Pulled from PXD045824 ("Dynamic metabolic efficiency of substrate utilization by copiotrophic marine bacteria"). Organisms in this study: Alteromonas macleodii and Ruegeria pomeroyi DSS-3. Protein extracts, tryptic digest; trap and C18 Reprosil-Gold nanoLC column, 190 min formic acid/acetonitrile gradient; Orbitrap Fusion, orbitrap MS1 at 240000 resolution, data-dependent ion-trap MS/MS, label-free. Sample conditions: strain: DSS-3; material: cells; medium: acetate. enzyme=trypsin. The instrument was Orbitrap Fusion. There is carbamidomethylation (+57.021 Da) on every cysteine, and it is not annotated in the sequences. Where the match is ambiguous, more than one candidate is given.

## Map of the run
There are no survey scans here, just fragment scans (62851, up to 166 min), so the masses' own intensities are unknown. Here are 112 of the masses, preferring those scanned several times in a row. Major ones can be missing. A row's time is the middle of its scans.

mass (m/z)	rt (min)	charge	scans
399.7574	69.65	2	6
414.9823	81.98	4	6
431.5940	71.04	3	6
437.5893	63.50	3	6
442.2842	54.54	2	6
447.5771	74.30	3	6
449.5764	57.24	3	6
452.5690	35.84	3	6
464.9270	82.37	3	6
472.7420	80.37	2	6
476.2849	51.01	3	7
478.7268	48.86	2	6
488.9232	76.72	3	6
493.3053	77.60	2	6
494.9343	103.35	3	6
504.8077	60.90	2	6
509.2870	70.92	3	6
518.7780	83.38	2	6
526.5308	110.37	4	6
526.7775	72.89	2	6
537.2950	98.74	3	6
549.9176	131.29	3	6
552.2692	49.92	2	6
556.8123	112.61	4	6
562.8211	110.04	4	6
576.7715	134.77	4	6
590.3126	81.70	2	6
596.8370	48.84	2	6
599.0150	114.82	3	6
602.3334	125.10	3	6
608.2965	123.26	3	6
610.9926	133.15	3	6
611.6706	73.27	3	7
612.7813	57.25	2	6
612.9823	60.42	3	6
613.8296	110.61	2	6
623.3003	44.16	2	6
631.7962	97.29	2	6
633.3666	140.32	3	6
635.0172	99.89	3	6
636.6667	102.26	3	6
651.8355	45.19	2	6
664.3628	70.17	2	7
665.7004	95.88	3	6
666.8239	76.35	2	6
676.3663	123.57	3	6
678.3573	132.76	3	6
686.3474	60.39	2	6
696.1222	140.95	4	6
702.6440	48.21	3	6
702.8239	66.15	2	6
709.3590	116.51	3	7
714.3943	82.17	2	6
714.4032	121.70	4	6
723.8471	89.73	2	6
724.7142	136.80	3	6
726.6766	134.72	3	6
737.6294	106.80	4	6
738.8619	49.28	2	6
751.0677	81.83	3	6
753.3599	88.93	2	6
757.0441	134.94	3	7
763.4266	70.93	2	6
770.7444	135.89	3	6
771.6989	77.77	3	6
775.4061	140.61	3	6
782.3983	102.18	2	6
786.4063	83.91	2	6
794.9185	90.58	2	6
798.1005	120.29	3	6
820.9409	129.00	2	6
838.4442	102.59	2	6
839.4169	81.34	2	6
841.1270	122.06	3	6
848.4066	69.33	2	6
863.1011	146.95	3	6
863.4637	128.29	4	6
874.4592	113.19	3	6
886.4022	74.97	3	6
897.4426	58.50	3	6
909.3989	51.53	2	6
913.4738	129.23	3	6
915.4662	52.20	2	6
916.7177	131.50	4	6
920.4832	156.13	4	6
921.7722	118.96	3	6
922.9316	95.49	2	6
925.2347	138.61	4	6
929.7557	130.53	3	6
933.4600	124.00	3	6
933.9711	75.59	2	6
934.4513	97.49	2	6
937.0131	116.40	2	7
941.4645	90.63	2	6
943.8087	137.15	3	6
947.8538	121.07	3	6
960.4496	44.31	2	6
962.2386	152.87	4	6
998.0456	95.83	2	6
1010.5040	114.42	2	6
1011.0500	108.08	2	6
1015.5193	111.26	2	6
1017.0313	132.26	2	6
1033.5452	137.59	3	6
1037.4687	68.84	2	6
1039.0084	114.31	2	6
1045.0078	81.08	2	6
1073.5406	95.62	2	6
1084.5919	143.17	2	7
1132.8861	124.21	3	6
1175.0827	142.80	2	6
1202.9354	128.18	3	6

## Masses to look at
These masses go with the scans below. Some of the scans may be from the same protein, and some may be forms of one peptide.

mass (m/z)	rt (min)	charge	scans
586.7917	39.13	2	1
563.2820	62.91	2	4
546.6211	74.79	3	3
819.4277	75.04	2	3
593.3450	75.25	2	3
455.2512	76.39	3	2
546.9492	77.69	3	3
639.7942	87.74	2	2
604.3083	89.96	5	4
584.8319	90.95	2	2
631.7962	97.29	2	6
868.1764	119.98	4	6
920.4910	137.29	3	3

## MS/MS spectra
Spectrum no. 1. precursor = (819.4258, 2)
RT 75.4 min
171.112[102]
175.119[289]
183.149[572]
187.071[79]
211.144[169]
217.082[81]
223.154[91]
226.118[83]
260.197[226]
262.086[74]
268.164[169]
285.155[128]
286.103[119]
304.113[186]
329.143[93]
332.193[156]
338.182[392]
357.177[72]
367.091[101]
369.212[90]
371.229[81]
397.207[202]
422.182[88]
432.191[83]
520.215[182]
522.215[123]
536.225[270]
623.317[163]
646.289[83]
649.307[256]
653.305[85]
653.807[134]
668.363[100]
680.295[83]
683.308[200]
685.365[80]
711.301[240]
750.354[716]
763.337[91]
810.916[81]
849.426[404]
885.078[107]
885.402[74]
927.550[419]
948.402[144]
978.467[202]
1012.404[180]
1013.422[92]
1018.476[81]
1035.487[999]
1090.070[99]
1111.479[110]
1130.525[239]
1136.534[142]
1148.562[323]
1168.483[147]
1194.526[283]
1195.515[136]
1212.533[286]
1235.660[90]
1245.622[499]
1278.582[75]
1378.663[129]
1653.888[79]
Proposed peptide: STDVNGHPTLNIELK (90%)
Interpreted peaks: 260.197 -> y2 | 286.103 -> b3-18 | 304.113 -> b3 | 371.229 -> y3-18 | 683.308 -> a7 | 711.301 -> b7 | 810.916 -> prec-17^2 | 927.550 -> y8 | 1136.534 -> b11 | 1235.660 -> y11 | 1378.663 -> b13
Likely co-fragmented peptide: AVNM[+15.9949]PSHGSDVTPIGEVTLNSCR (3+), giving 171.112 -> b2 | 175.119 -> y1 | 285.155 -> b3 | 422.182 -> y3 | 432.191 -> b4 | 536.225 -> y4 | 649.307 -> y5 | 750.354 -> y6 | 849.426 -> y7 | 978.467 -> y8 | 1035.487 -> y9 | 1111.479 -> b11 | 1212.533 -> b12 | 1245.622 -> y11

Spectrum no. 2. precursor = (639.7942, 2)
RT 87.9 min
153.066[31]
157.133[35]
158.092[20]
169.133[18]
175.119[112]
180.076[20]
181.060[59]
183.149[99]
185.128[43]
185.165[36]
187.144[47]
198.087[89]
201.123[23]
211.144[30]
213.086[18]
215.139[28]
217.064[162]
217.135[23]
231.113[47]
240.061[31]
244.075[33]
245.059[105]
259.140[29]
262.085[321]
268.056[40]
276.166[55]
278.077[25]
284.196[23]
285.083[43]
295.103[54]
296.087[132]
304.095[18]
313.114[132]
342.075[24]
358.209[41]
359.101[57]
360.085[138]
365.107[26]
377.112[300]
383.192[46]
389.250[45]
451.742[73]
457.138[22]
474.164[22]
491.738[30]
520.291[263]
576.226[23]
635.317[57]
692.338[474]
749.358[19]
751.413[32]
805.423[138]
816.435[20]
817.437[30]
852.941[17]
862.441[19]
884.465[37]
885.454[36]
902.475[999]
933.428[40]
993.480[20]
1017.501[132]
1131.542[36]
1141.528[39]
Proposed peptide: M[+15.9949]NDPIGDMLTR (99%)
Interpreted peaks: 158.092 -> y1-17 | 175.119 -> y1 | 183.149 -> int. PI-28 | 187.144 -> int. LT-28 | 198.087 -> b2-64 | 211.144 -> int. PI | 213.086 -> int. DP | 215.139 -> int. LT | 244.075 -> b2-18 | 245.059 -> b2-17 | 259.140 -> y2-17 | 262.085 -> b2 | 276.166 -> y2 | 304.095 -> int. GDM | 313.114 -> b3-64 | 359.101 -> b3-18 | 360.085 -> b3-17 | 377.112 -> b3 | 383.192 -> int. DPIG | 389.250 -> y3 | 451.742 -> y8^2 | 457.138 -> b4-17 | 474.164 -> b4 | 520.291 -> y4 | 635.317 -> y5 | 692.338 -> y6 | 805.423 -> y7 | 884.465 -> y8-18 | 885.454 -> y8-17 | 902.475 -> y8 | 1017.501 -> y9 | 1131.542 -> y10

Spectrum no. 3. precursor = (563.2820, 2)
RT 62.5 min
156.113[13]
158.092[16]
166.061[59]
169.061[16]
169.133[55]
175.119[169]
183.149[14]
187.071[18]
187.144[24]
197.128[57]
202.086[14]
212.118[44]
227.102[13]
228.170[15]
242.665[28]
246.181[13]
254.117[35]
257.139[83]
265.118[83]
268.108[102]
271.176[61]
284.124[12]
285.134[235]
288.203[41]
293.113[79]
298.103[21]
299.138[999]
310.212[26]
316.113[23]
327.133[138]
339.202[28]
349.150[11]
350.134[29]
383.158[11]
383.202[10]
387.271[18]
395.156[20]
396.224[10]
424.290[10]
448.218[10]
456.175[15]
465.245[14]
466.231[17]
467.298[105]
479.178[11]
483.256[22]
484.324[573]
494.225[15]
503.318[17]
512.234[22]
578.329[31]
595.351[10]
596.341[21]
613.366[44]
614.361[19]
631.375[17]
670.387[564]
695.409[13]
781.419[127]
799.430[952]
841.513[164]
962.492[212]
Proposed peptide: YYEGEPVIR (99%)
Interpreted peaks: 158.092 -> y1-17 | 169.061 -> int. EG-18 | 169.133 -> int. PV-28 | 175.119 -> y1 | 187.071 -> int. EG | 197.128 -> int. PV | 227.102 -> int. EP | 242.665 -> y4^2 | 265.118 -> int. YE-28 | 271.176 -> y2-17 | 284.124 -> int. GEP | 288.203 -> y2 | 293.113 -> int. YE | 298.103 -> int. EGE-18 | 299.138 -> a2 | 310.212 -> int. PVI | 316.113 -> int. EGE | 327.133 -> b2 | 350.134 -> int. YEG | 387.271 -> y3 | 456.175 -> b3 | 467.298 -> y4-17 | 479.178 -> int. YEGE | 484.324 -> y4 | 595.351 -> y5-18 | 596.341 -> y5-17 | 613.366 -> y5 | 670.387 -> y6 | 781.419 -> y7-18 | 799.430 -> y7 | 962.492 -> y8

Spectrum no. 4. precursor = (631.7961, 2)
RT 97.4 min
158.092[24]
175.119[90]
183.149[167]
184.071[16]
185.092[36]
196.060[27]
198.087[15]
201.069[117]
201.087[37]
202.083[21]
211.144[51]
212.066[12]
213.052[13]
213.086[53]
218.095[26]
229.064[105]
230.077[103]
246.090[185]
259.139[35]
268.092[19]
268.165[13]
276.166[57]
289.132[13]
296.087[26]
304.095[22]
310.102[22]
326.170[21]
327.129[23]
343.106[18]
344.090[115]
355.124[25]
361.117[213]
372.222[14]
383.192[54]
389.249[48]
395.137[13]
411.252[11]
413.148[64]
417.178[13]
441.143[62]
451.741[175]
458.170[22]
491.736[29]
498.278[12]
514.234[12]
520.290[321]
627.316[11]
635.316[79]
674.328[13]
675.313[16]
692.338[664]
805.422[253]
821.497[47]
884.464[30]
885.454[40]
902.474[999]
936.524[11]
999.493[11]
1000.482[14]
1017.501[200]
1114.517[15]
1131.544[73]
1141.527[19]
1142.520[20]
Against scan 2, the neutral mass is about 16.00 Da lighter. Recurring here: that scan's y4, y5, y6, y7, y8, y8^2, y9 and y10. Shifted by that mass: scan 2's b2 to 246.090, b3 to 361.117, b4 to 458.170.
Proposed peptide: MNDPIGDMLTR (99%)
Interpreted peaks: 158.092 -> y1-17 | 175.119 -> y1 | 183.149 -> int. PI-28 | 185.092 -> int. DP-28 | 202.083 -> int. ND-28 | 211.144 -> int. PI | 213.086 -> int. DP | 218.095 -> a2 | 229.064 -> b2-17 | 230.077 -> int. ND | 246.090 -> b2 | 259.139 -> y2-17 | 268.165 -> int. PIG | 276.166 -> y2 | 304.095 -> int. GDM | 326.170 -> int. DPI | 327.129 -> int. NDP | 343.106 -> b3-18 | 344.090 -> b3-17 | 361.117 -> b3 | 372.222 -> y3-17 | 383.192 -> int. DPIG | 389.249 -> y3 | 417.178 -> int. IGDM | 441.143 -> b4-17 | 451.741 -> y8^2 | 458.170 -> b4 | 514.234 -> int. PIGDM | 520.290 -> y4 | 627.316 -> int. PIGDML | 635.316 -> y5 | 674.328 -> y6-18 | 675.313 -> y6-17 | 692.338 -> y6 | 805.422 -> y7 | 884.464 -> y8-18 | 885.454 -> y8-17 | 902.474 -> y8 | 999.493 -> y9-18 | 1000.482 -> y9-17 | 1017.501 -> y9 | 1114.517 -> y10-17 | 1131.544 -> y10

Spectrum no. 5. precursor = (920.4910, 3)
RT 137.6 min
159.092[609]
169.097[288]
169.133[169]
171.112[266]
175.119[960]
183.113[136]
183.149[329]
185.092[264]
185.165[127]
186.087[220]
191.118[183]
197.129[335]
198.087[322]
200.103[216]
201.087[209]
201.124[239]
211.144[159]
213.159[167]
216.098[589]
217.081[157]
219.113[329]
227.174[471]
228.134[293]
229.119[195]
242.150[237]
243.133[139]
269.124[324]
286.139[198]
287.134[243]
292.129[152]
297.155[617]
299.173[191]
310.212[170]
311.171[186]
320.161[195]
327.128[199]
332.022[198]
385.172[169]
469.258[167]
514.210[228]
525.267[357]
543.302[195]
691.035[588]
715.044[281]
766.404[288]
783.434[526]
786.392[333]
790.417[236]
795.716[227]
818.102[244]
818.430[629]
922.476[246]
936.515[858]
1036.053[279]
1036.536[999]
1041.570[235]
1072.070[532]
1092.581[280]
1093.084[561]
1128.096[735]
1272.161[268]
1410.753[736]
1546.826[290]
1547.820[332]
Proposed peptide: unassigned

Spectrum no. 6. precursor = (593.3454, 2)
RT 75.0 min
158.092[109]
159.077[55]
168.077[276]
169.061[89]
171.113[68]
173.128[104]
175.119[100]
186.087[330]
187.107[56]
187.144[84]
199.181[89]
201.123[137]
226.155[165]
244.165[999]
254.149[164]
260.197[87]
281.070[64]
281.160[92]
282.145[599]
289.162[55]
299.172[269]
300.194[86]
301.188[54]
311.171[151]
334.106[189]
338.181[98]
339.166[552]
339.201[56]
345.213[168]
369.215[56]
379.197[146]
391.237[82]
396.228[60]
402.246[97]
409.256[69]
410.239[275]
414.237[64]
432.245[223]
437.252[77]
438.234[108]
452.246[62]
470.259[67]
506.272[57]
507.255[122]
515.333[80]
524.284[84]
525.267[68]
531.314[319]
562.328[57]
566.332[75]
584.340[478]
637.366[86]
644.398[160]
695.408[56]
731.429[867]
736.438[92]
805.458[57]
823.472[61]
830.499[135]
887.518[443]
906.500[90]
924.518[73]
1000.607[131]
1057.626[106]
Proposed peptide: QGLGVSIVSTPK (99%)
Interpreted peaks: 158.092 -> a2 | 168.077 -> b2-18 | 169.061 -> b2-17 | 171.113 -> int. GL | 173.128 -> int. SI-28 | 186.087 -> b2 | 187.107 -> int. VS | 201.123 -> int. SI | 226.155 -> y2-18 | 244.165 -> y2 | 281.160 -> b3-18 | 282.145 -> b3-17 | 299.172 -> b3 | 300.194 -> int. VSI | 338.181 -> b4-18 | 339.166 -> b4-17 | 345.213 -> y3 | 414.237 -> y4-18 | 432.245 -> y4 | 437.252 -> b5-18 | 438.234 -> b5-17 | 524.284 -> b6-18 | 525.267 -> b6-17 | 531.314 -> y5 | 584.340 -> prec-18^2 | 637.366 -> b7-18 | 644.398 -> y6 | 731.429 -> y7 | 736.438 -> b8-18 | 823.472 -> b9-18 | 830.499 -> y8 | 887.518 -> y9 | 924.518 -> b10-18 | 1000.607 -> y10 | 1057.626 -> y11

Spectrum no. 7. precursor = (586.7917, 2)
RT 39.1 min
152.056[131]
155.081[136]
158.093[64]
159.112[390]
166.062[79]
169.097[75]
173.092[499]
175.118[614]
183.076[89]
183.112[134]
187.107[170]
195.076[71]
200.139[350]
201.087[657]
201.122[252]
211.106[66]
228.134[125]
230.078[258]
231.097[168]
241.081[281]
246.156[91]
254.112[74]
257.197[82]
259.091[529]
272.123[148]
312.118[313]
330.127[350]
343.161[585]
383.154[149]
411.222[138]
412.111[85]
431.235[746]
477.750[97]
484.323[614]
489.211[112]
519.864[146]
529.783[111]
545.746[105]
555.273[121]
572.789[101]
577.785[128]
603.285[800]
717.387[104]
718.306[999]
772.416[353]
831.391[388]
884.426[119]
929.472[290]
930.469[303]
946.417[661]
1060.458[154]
Proposed peptide: not identified
Some peaks fit a peptide that may have been co-isolated: INDIDGDGQAR (2+), giving 175.118 -> y1 | 228.134 -> b2 | 246.156 -> y2 | 343.161 -> b3 | 431.235 -> y4 | 603.285 -> y6 | 831.391 -> y8 | 946.417 -> y9 | 1060.458 -> y10

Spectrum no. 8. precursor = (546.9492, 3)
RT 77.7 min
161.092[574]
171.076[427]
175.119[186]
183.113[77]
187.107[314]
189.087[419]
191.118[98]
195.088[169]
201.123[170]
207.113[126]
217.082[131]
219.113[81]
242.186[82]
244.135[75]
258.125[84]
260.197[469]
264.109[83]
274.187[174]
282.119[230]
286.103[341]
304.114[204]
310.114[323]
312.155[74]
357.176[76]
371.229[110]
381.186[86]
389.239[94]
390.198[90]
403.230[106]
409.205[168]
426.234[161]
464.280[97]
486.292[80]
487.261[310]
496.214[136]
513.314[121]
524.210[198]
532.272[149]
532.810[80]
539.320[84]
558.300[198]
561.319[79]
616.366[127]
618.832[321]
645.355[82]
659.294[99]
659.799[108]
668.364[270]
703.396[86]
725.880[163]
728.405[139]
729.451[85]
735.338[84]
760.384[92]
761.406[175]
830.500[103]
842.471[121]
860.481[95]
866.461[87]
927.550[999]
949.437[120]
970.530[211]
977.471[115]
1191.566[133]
Against scan 1, this peptide measures about 0.99 Da heavier. The peaks in common include that scan's b3, y2 and y8.
Proposed peptide: STDVN[+0.9840]GHPTLNIELK (99%)
Interpreted peaks: 161.092 -> a2 | 171.076 -> b2-18 | 189.087 -> b2 | 195.088 -> int. GH | 217.082 -> int. TD | 242.186 -> y2-18 | 260.197 -> y2 | 286.103 -> b3-18 | 304.114 -> b3 | 310.114 -> int. N[+0.9840]GH | 357.176 -> int. NIE | 371.229 -> y3-18 | 389.239 -> y3 | 426.234 -> int. PTLN | 464.280 -> y8^2 | 532.810 -> y9^2 | 539.320 -> int. PTLNI | 561.319 -> y10^2 | 616.366 -> y5 | 618.832 -> y11^2 | 668.364 -> y12^2 | 725.880 -> y13^2 | 729.451 -> y6 | 830.500 -> y7 | 927.550 -> y8

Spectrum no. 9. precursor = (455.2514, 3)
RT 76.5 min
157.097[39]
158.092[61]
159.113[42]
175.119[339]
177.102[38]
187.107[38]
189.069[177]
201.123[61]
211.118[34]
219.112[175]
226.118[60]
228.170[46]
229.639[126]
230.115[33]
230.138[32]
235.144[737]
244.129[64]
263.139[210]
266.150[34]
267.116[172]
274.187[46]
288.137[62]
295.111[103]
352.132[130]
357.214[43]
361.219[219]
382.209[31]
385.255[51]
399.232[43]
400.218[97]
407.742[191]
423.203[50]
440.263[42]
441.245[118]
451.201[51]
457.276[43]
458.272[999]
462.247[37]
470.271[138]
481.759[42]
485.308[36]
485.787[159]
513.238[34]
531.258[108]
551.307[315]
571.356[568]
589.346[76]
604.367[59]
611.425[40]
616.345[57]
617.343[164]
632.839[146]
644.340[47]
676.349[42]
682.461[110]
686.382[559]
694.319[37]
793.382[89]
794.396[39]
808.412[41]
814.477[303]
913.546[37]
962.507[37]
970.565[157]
Proposed peptide: VYMGVKDIPSVR (99%)
Interpreted peaks: 157.097 -> int. GV | 158.092 -> y1-17 | 159.113 -> int. SV-28 | 175.119 -> y1 | 187.107 -> int. SV | 189.069 -> int. MG | 228.170 -> int. VK | 229.639 -> y4^2 | 235.144 -> a2 | 244.129 -> int. KD | 263.139 -> b2 | 267.116 -> int. YM-28 | 274.187 -> y2 | 288.137 -> int. MGV | 295.111 -> int. YM | 352.132 -> int. YMG | 357.214 -> int. KDI | 361.219 -> y3 | 399.232 -> y7-17^2 | 400.218 -> int. GVKD | 407.742 -> y7^2 | 423.203 -> a4 | 440.263 -> y4-18 | 441.245 -> y4-17 | 451.201 -> b4 | 457.276 -> y8^2 | 458.272 -> y4 | 485.787 -> y9^2 | 551.307 -> y10^2 | 571.356 -> y5 | 632.839 -> y11^2 | 686.382 -> y6 | 814.477 -> y7 | 913.546 -> y8 | 970.565 -> y9

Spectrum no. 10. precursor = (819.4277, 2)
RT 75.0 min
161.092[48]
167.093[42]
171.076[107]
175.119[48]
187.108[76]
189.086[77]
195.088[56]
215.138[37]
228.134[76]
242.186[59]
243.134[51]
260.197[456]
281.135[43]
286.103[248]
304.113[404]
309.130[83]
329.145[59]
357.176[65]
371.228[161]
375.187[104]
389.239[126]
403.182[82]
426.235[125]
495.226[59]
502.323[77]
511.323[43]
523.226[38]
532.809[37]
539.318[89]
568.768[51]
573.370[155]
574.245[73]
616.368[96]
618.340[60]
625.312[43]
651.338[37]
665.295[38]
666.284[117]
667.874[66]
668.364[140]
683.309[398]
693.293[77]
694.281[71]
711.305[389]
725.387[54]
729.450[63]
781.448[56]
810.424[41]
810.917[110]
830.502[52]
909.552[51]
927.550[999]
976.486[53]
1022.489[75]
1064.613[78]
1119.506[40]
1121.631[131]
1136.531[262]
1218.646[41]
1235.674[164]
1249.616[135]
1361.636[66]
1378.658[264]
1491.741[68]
The same precursor as scan 1 and at about the same time. The peaks in common include scan 1's b3, b7, b11, b13, y2, y8 and y11.
Proposed peptide: STDVNGHPTLNIELK (99%)
Interpreted peaks: 161.092 -> a2 | 167.093 -> int. GH-28 | 171.076 -> b2-18 | 189.086 -> b2 | 195.088 -> int. GH | 215.138 -> int. TL | 228.134 -> int. LN | 242.186 -> y2-18 | 243.134 -> int. IE | 260.197 -> y2 | 286.103 -> b3-18 | 304.113 -> b3 | 309.130 -> int. NGH | 329.145 -> int. DVN | 357.176 -> int. NIE | 371.228 -> y3-18 | 375.187 -> a4 | 389.239 -> y3 | 403.182 -> b4 | 426.235 -> int. PTLN | 502.323 -> y4 | 532.809 -> y9^2 | 539.318 -> int. PTLNI | 568.768 -> b11^2 | 574.245 -> b6 | 616.368 -> y5 | 618.340 -> y11^2 | 625.312 -> b12^2 | 667.874 -> y12^2 | 668.364 -> int. PTLNIE | 683.309 -> a7 | 693.293 -> b7-18 | 694.281 -> b7-17 | 711.305 -> b7 | 725.387 -> y13^2 | 729.450 -> y6 | 810.424 -> prec-18^2 | 810.917 -> prec-17^2 | 830.502 -> y7 | 927.550 -> y8 | 1022.489 -> b10 | 1064.613 -> y9 | 1119.506 -> b11-17 | 1121.631 -> y10 | 1136.531 -> b11 | 1218.646 -> y11-17 | 1235.674 -> y11 | 1249.616 -> b12 | 1361.636 -> b13-17 | 1378.658 -> b13 | 1491.741 -> b14

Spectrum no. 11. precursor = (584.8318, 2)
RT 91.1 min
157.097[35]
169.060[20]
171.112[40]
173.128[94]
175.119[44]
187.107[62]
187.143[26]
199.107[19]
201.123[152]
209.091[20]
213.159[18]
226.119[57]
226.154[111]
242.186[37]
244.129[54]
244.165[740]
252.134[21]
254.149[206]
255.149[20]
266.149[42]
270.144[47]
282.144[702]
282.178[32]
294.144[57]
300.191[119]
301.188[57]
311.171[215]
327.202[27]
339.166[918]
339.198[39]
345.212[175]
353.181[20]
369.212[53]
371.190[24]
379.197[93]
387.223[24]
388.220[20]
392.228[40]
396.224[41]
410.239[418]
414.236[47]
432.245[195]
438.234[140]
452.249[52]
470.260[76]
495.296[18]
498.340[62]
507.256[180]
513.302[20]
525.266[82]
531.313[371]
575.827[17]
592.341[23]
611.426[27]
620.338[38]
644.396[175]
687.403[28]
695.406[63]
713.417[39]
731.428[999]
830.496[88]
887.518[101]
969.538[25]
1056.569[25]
Against scan 6, the neutral mass is about 17.03 Da lighter. The peaks in common include scan 6's y2, y3, y4, y5, y6, y7, y8 and y9. Moved by the same mass: that scan's b2 to 169.060, b3 to 282.144.
Proposed peptide: [-17.0265]-QGLGVSIVSTPK (99%)
Interpreted peaks: 157.097 -> int. GV | 169.060 -> b2 | 171.112 -> int. GL | 173.128 -> int. SI-28 | 187.107 -> int. VS | 199.107 -> int. TP | 201.123 -> int. SI | 213.159 -> int. IV | 226.119 -> int. GVS-18 | 226.154 -> y2-18 | 244.129 -> int. GVS | 244.165 -> y2 | 254.149 -> a3 | 282.144 -> b3 | 300.191 -> int. VSI | 311.171 -> a4 | 327.202 -> y3-18 | 339.166 -> b4 | 345.212 -> y3 | 387.223 -> int. SIVS | 410.239 -> a5 | 414.236 -> y4-18 | 432.245 -> y4 | 438.234 -> b5 | 507.256 -> b6-18 | 513.302 -> y5-18 | 525.266 -> b6 | 531.313 -> y5 | 575.827 -> prec-18^2 | 620.338 -> b7-18 | 644.396 -> y6 | 713.417 -> y7-18 | 731.428 -> y7 | 830.496 -> y8 | 887.518 -> y9

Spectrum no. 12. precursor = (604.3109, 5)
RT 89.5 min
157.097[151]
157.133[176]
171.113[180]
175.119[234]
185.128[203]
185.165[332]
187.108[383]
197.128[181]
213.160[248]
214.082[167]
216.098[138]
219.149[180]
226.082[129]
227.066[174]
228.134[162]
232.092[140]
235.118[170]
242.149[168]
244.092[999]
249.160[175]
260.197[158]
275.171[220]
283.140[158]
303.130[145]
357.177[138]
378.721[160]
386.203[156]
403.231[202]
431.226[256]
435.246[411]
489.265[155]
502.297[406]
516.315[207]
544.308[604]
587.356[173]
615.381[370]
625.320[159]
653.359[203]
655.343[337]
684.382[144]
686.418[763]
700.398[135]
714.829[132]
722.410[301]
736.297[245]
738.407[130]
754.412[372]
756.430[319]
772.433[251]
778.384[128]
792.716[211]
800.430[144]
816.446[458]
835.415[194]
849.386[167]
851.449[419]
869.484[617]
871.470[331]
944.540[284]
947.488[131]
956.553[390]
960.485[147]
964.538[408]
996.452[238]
Proposed peptide: ALGVNAAYLNSTLEADEQARINDALQAGK selected as M+1 (35%) or KSSGALVGLYQDGKTEMAPHMPTSEAALK (15%) or ALGVNAAYLN[+0.9840]STLEADEQARINDALQAGK (10%) or ALGVN[+0.9840]AAYLNSTLEADEQARINDALQAGK (10%)
Interpreted peaks (best match): 157.133 -> a2 | 185.128 -> b2 | 187.108 -> y2-17 | 242.149 -> b3 | 275.171 -> y3 | 386.203 -> y4-17 | 403.231 -> y4 | 516.315 -> y5 | 587.356 -> y6

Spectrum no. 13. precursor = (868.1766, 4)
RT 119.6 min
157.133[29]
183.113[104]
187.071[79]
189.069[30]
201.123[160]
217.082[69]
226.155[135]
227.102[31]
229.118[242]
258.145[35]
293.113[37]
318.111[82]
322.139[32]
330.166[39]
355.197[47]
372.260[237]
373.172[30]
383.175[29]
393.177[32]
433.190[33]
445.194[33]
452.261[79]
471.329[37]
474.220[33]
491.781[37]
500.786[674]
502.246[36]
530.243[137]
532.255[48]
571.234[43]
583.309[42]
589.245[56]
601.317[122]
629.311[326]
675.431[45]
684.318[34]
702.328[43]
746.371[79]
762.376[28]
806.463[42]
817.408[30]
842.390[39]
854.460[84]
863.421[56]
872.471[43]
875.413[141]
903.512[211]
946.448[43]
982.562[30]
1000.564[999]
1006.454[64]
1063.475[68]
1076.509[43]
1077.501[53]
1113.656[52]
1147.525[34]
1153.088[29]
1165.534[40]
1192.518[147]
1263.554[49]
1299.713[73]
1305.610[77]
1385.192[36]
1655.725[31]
Proposed peptide: no peptide assigned

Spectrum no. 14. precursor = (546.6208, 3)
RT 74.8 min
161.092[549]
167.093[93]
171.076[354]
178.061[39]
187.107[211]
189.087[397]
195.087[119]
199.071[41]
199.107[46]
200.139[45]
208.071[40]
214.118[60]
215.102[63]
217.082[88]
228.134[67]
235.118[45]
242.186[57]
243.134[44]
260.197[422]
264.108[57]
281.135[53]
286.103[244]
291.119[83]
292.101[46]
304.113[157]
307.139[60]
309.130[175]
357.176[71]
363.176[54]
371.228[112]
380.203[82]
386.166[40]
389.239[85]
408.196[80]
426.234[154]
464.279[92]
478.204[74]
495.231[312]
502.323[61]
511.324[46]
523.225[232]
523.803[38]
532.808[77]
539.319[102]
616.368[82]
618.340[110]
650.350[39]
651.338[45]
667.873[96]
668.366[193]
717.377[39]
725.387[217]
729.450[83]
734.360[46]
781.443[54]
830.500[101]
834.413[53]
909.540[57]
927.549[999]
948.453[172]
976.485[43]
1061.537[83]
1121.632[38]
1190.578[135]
Same neutral mass as scan 10, at another charge and at about the same time. Recurring here: that scan's y6, y7, y8, y9^2, y10, y11^2, y12^2 and y13^2.
Proposed peptide: STDVNGHPTLNIELK (99%)
Interpreted peaks: 161.092 -> a2 | 167.093 -> int. GH-28 | 171.076 -> b2-18 | 187.107 -> int. DV-28 | 189.087 -> b2 | 195.087 -> int. GH | 199.071 -> int. TD-18 | 199.107 -> int. PT | 200.139 -> int. LN-28 | 214.118 -> int. VN | 215.102 -> int. DV | 217.082 -> int. TD | 228.134 -> int. LN | 235.118 -> int. HP | 242.186 -> y2-18 | 243.134 -> int. IE | 260.197 -> y2 | 286.103 -> b3-18 | 304.113 -> b3 | 309.130 -> int. NGH | 357.176 -> int. NIE | 371.228 -> y3-18 | 386.166 -> int. DVNG | 389.239 -> y3 | 408.196 -> int. VNGH | 426.234 -> int. PTLN | 464.279 -> y8^2 | 502.323 -> y4 | 523.803 -> y9-18^2 | 532.808 -> y9^2 | 539.319 -> int. PTLNI | 616.368 -> y5 | 618.340 -> y11^2 | 667.873 -> y12^2 | 725.387 -> y13^2 | 729.450 -> y6 | 830.500 -> y7 | 909.540 -> y8-18 | 927.549 -> y8 | 1121.632 -> y10

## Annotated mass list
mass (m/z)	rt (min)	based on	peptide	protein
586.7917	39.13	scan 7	unassigned	-
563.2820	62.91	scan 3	YYEGEPVIR	rpsH
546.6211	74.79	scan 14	STDVNGHPTLNIELK	rpsH
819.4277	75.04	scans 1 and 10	STDVNGHPTLNIELK	rpsH
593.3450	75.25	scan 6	QGLGVSIVSTPK	rpsH
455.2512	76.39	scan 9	VYMGVKDIPSVR	rpsH
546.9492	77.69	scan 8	STDVN[+0.9840]GHPTLNIELK	rpsH
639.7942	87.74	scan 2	M[+15.9949]NDPIGDMLTR	rpsH
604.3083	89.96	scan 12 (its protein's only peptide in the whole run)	ALGVNAAYLNSTLEADEQARINDALQAGK selected as M+1 (only a guess)	recQ, if the peptide is right (rests on one peptide)
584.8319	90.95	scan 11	[-17.0265]-QGLGVSIVSTPK	rpsH
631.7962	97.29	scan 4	MNDPIGDMLTR	rpsH
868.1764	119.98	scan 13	unassigned	-
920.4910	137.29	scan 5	unassigned	-

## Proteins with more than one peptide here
- Scans 1, 2, 3, 4, 6, 8, 9, 10, 11 and 14: 5 peptides of Small ribosomal subunit protein uS8 (rpsH, Q5LW44). These scans cover residues 1-11, 50-73 and 85-108 of its 130 residues.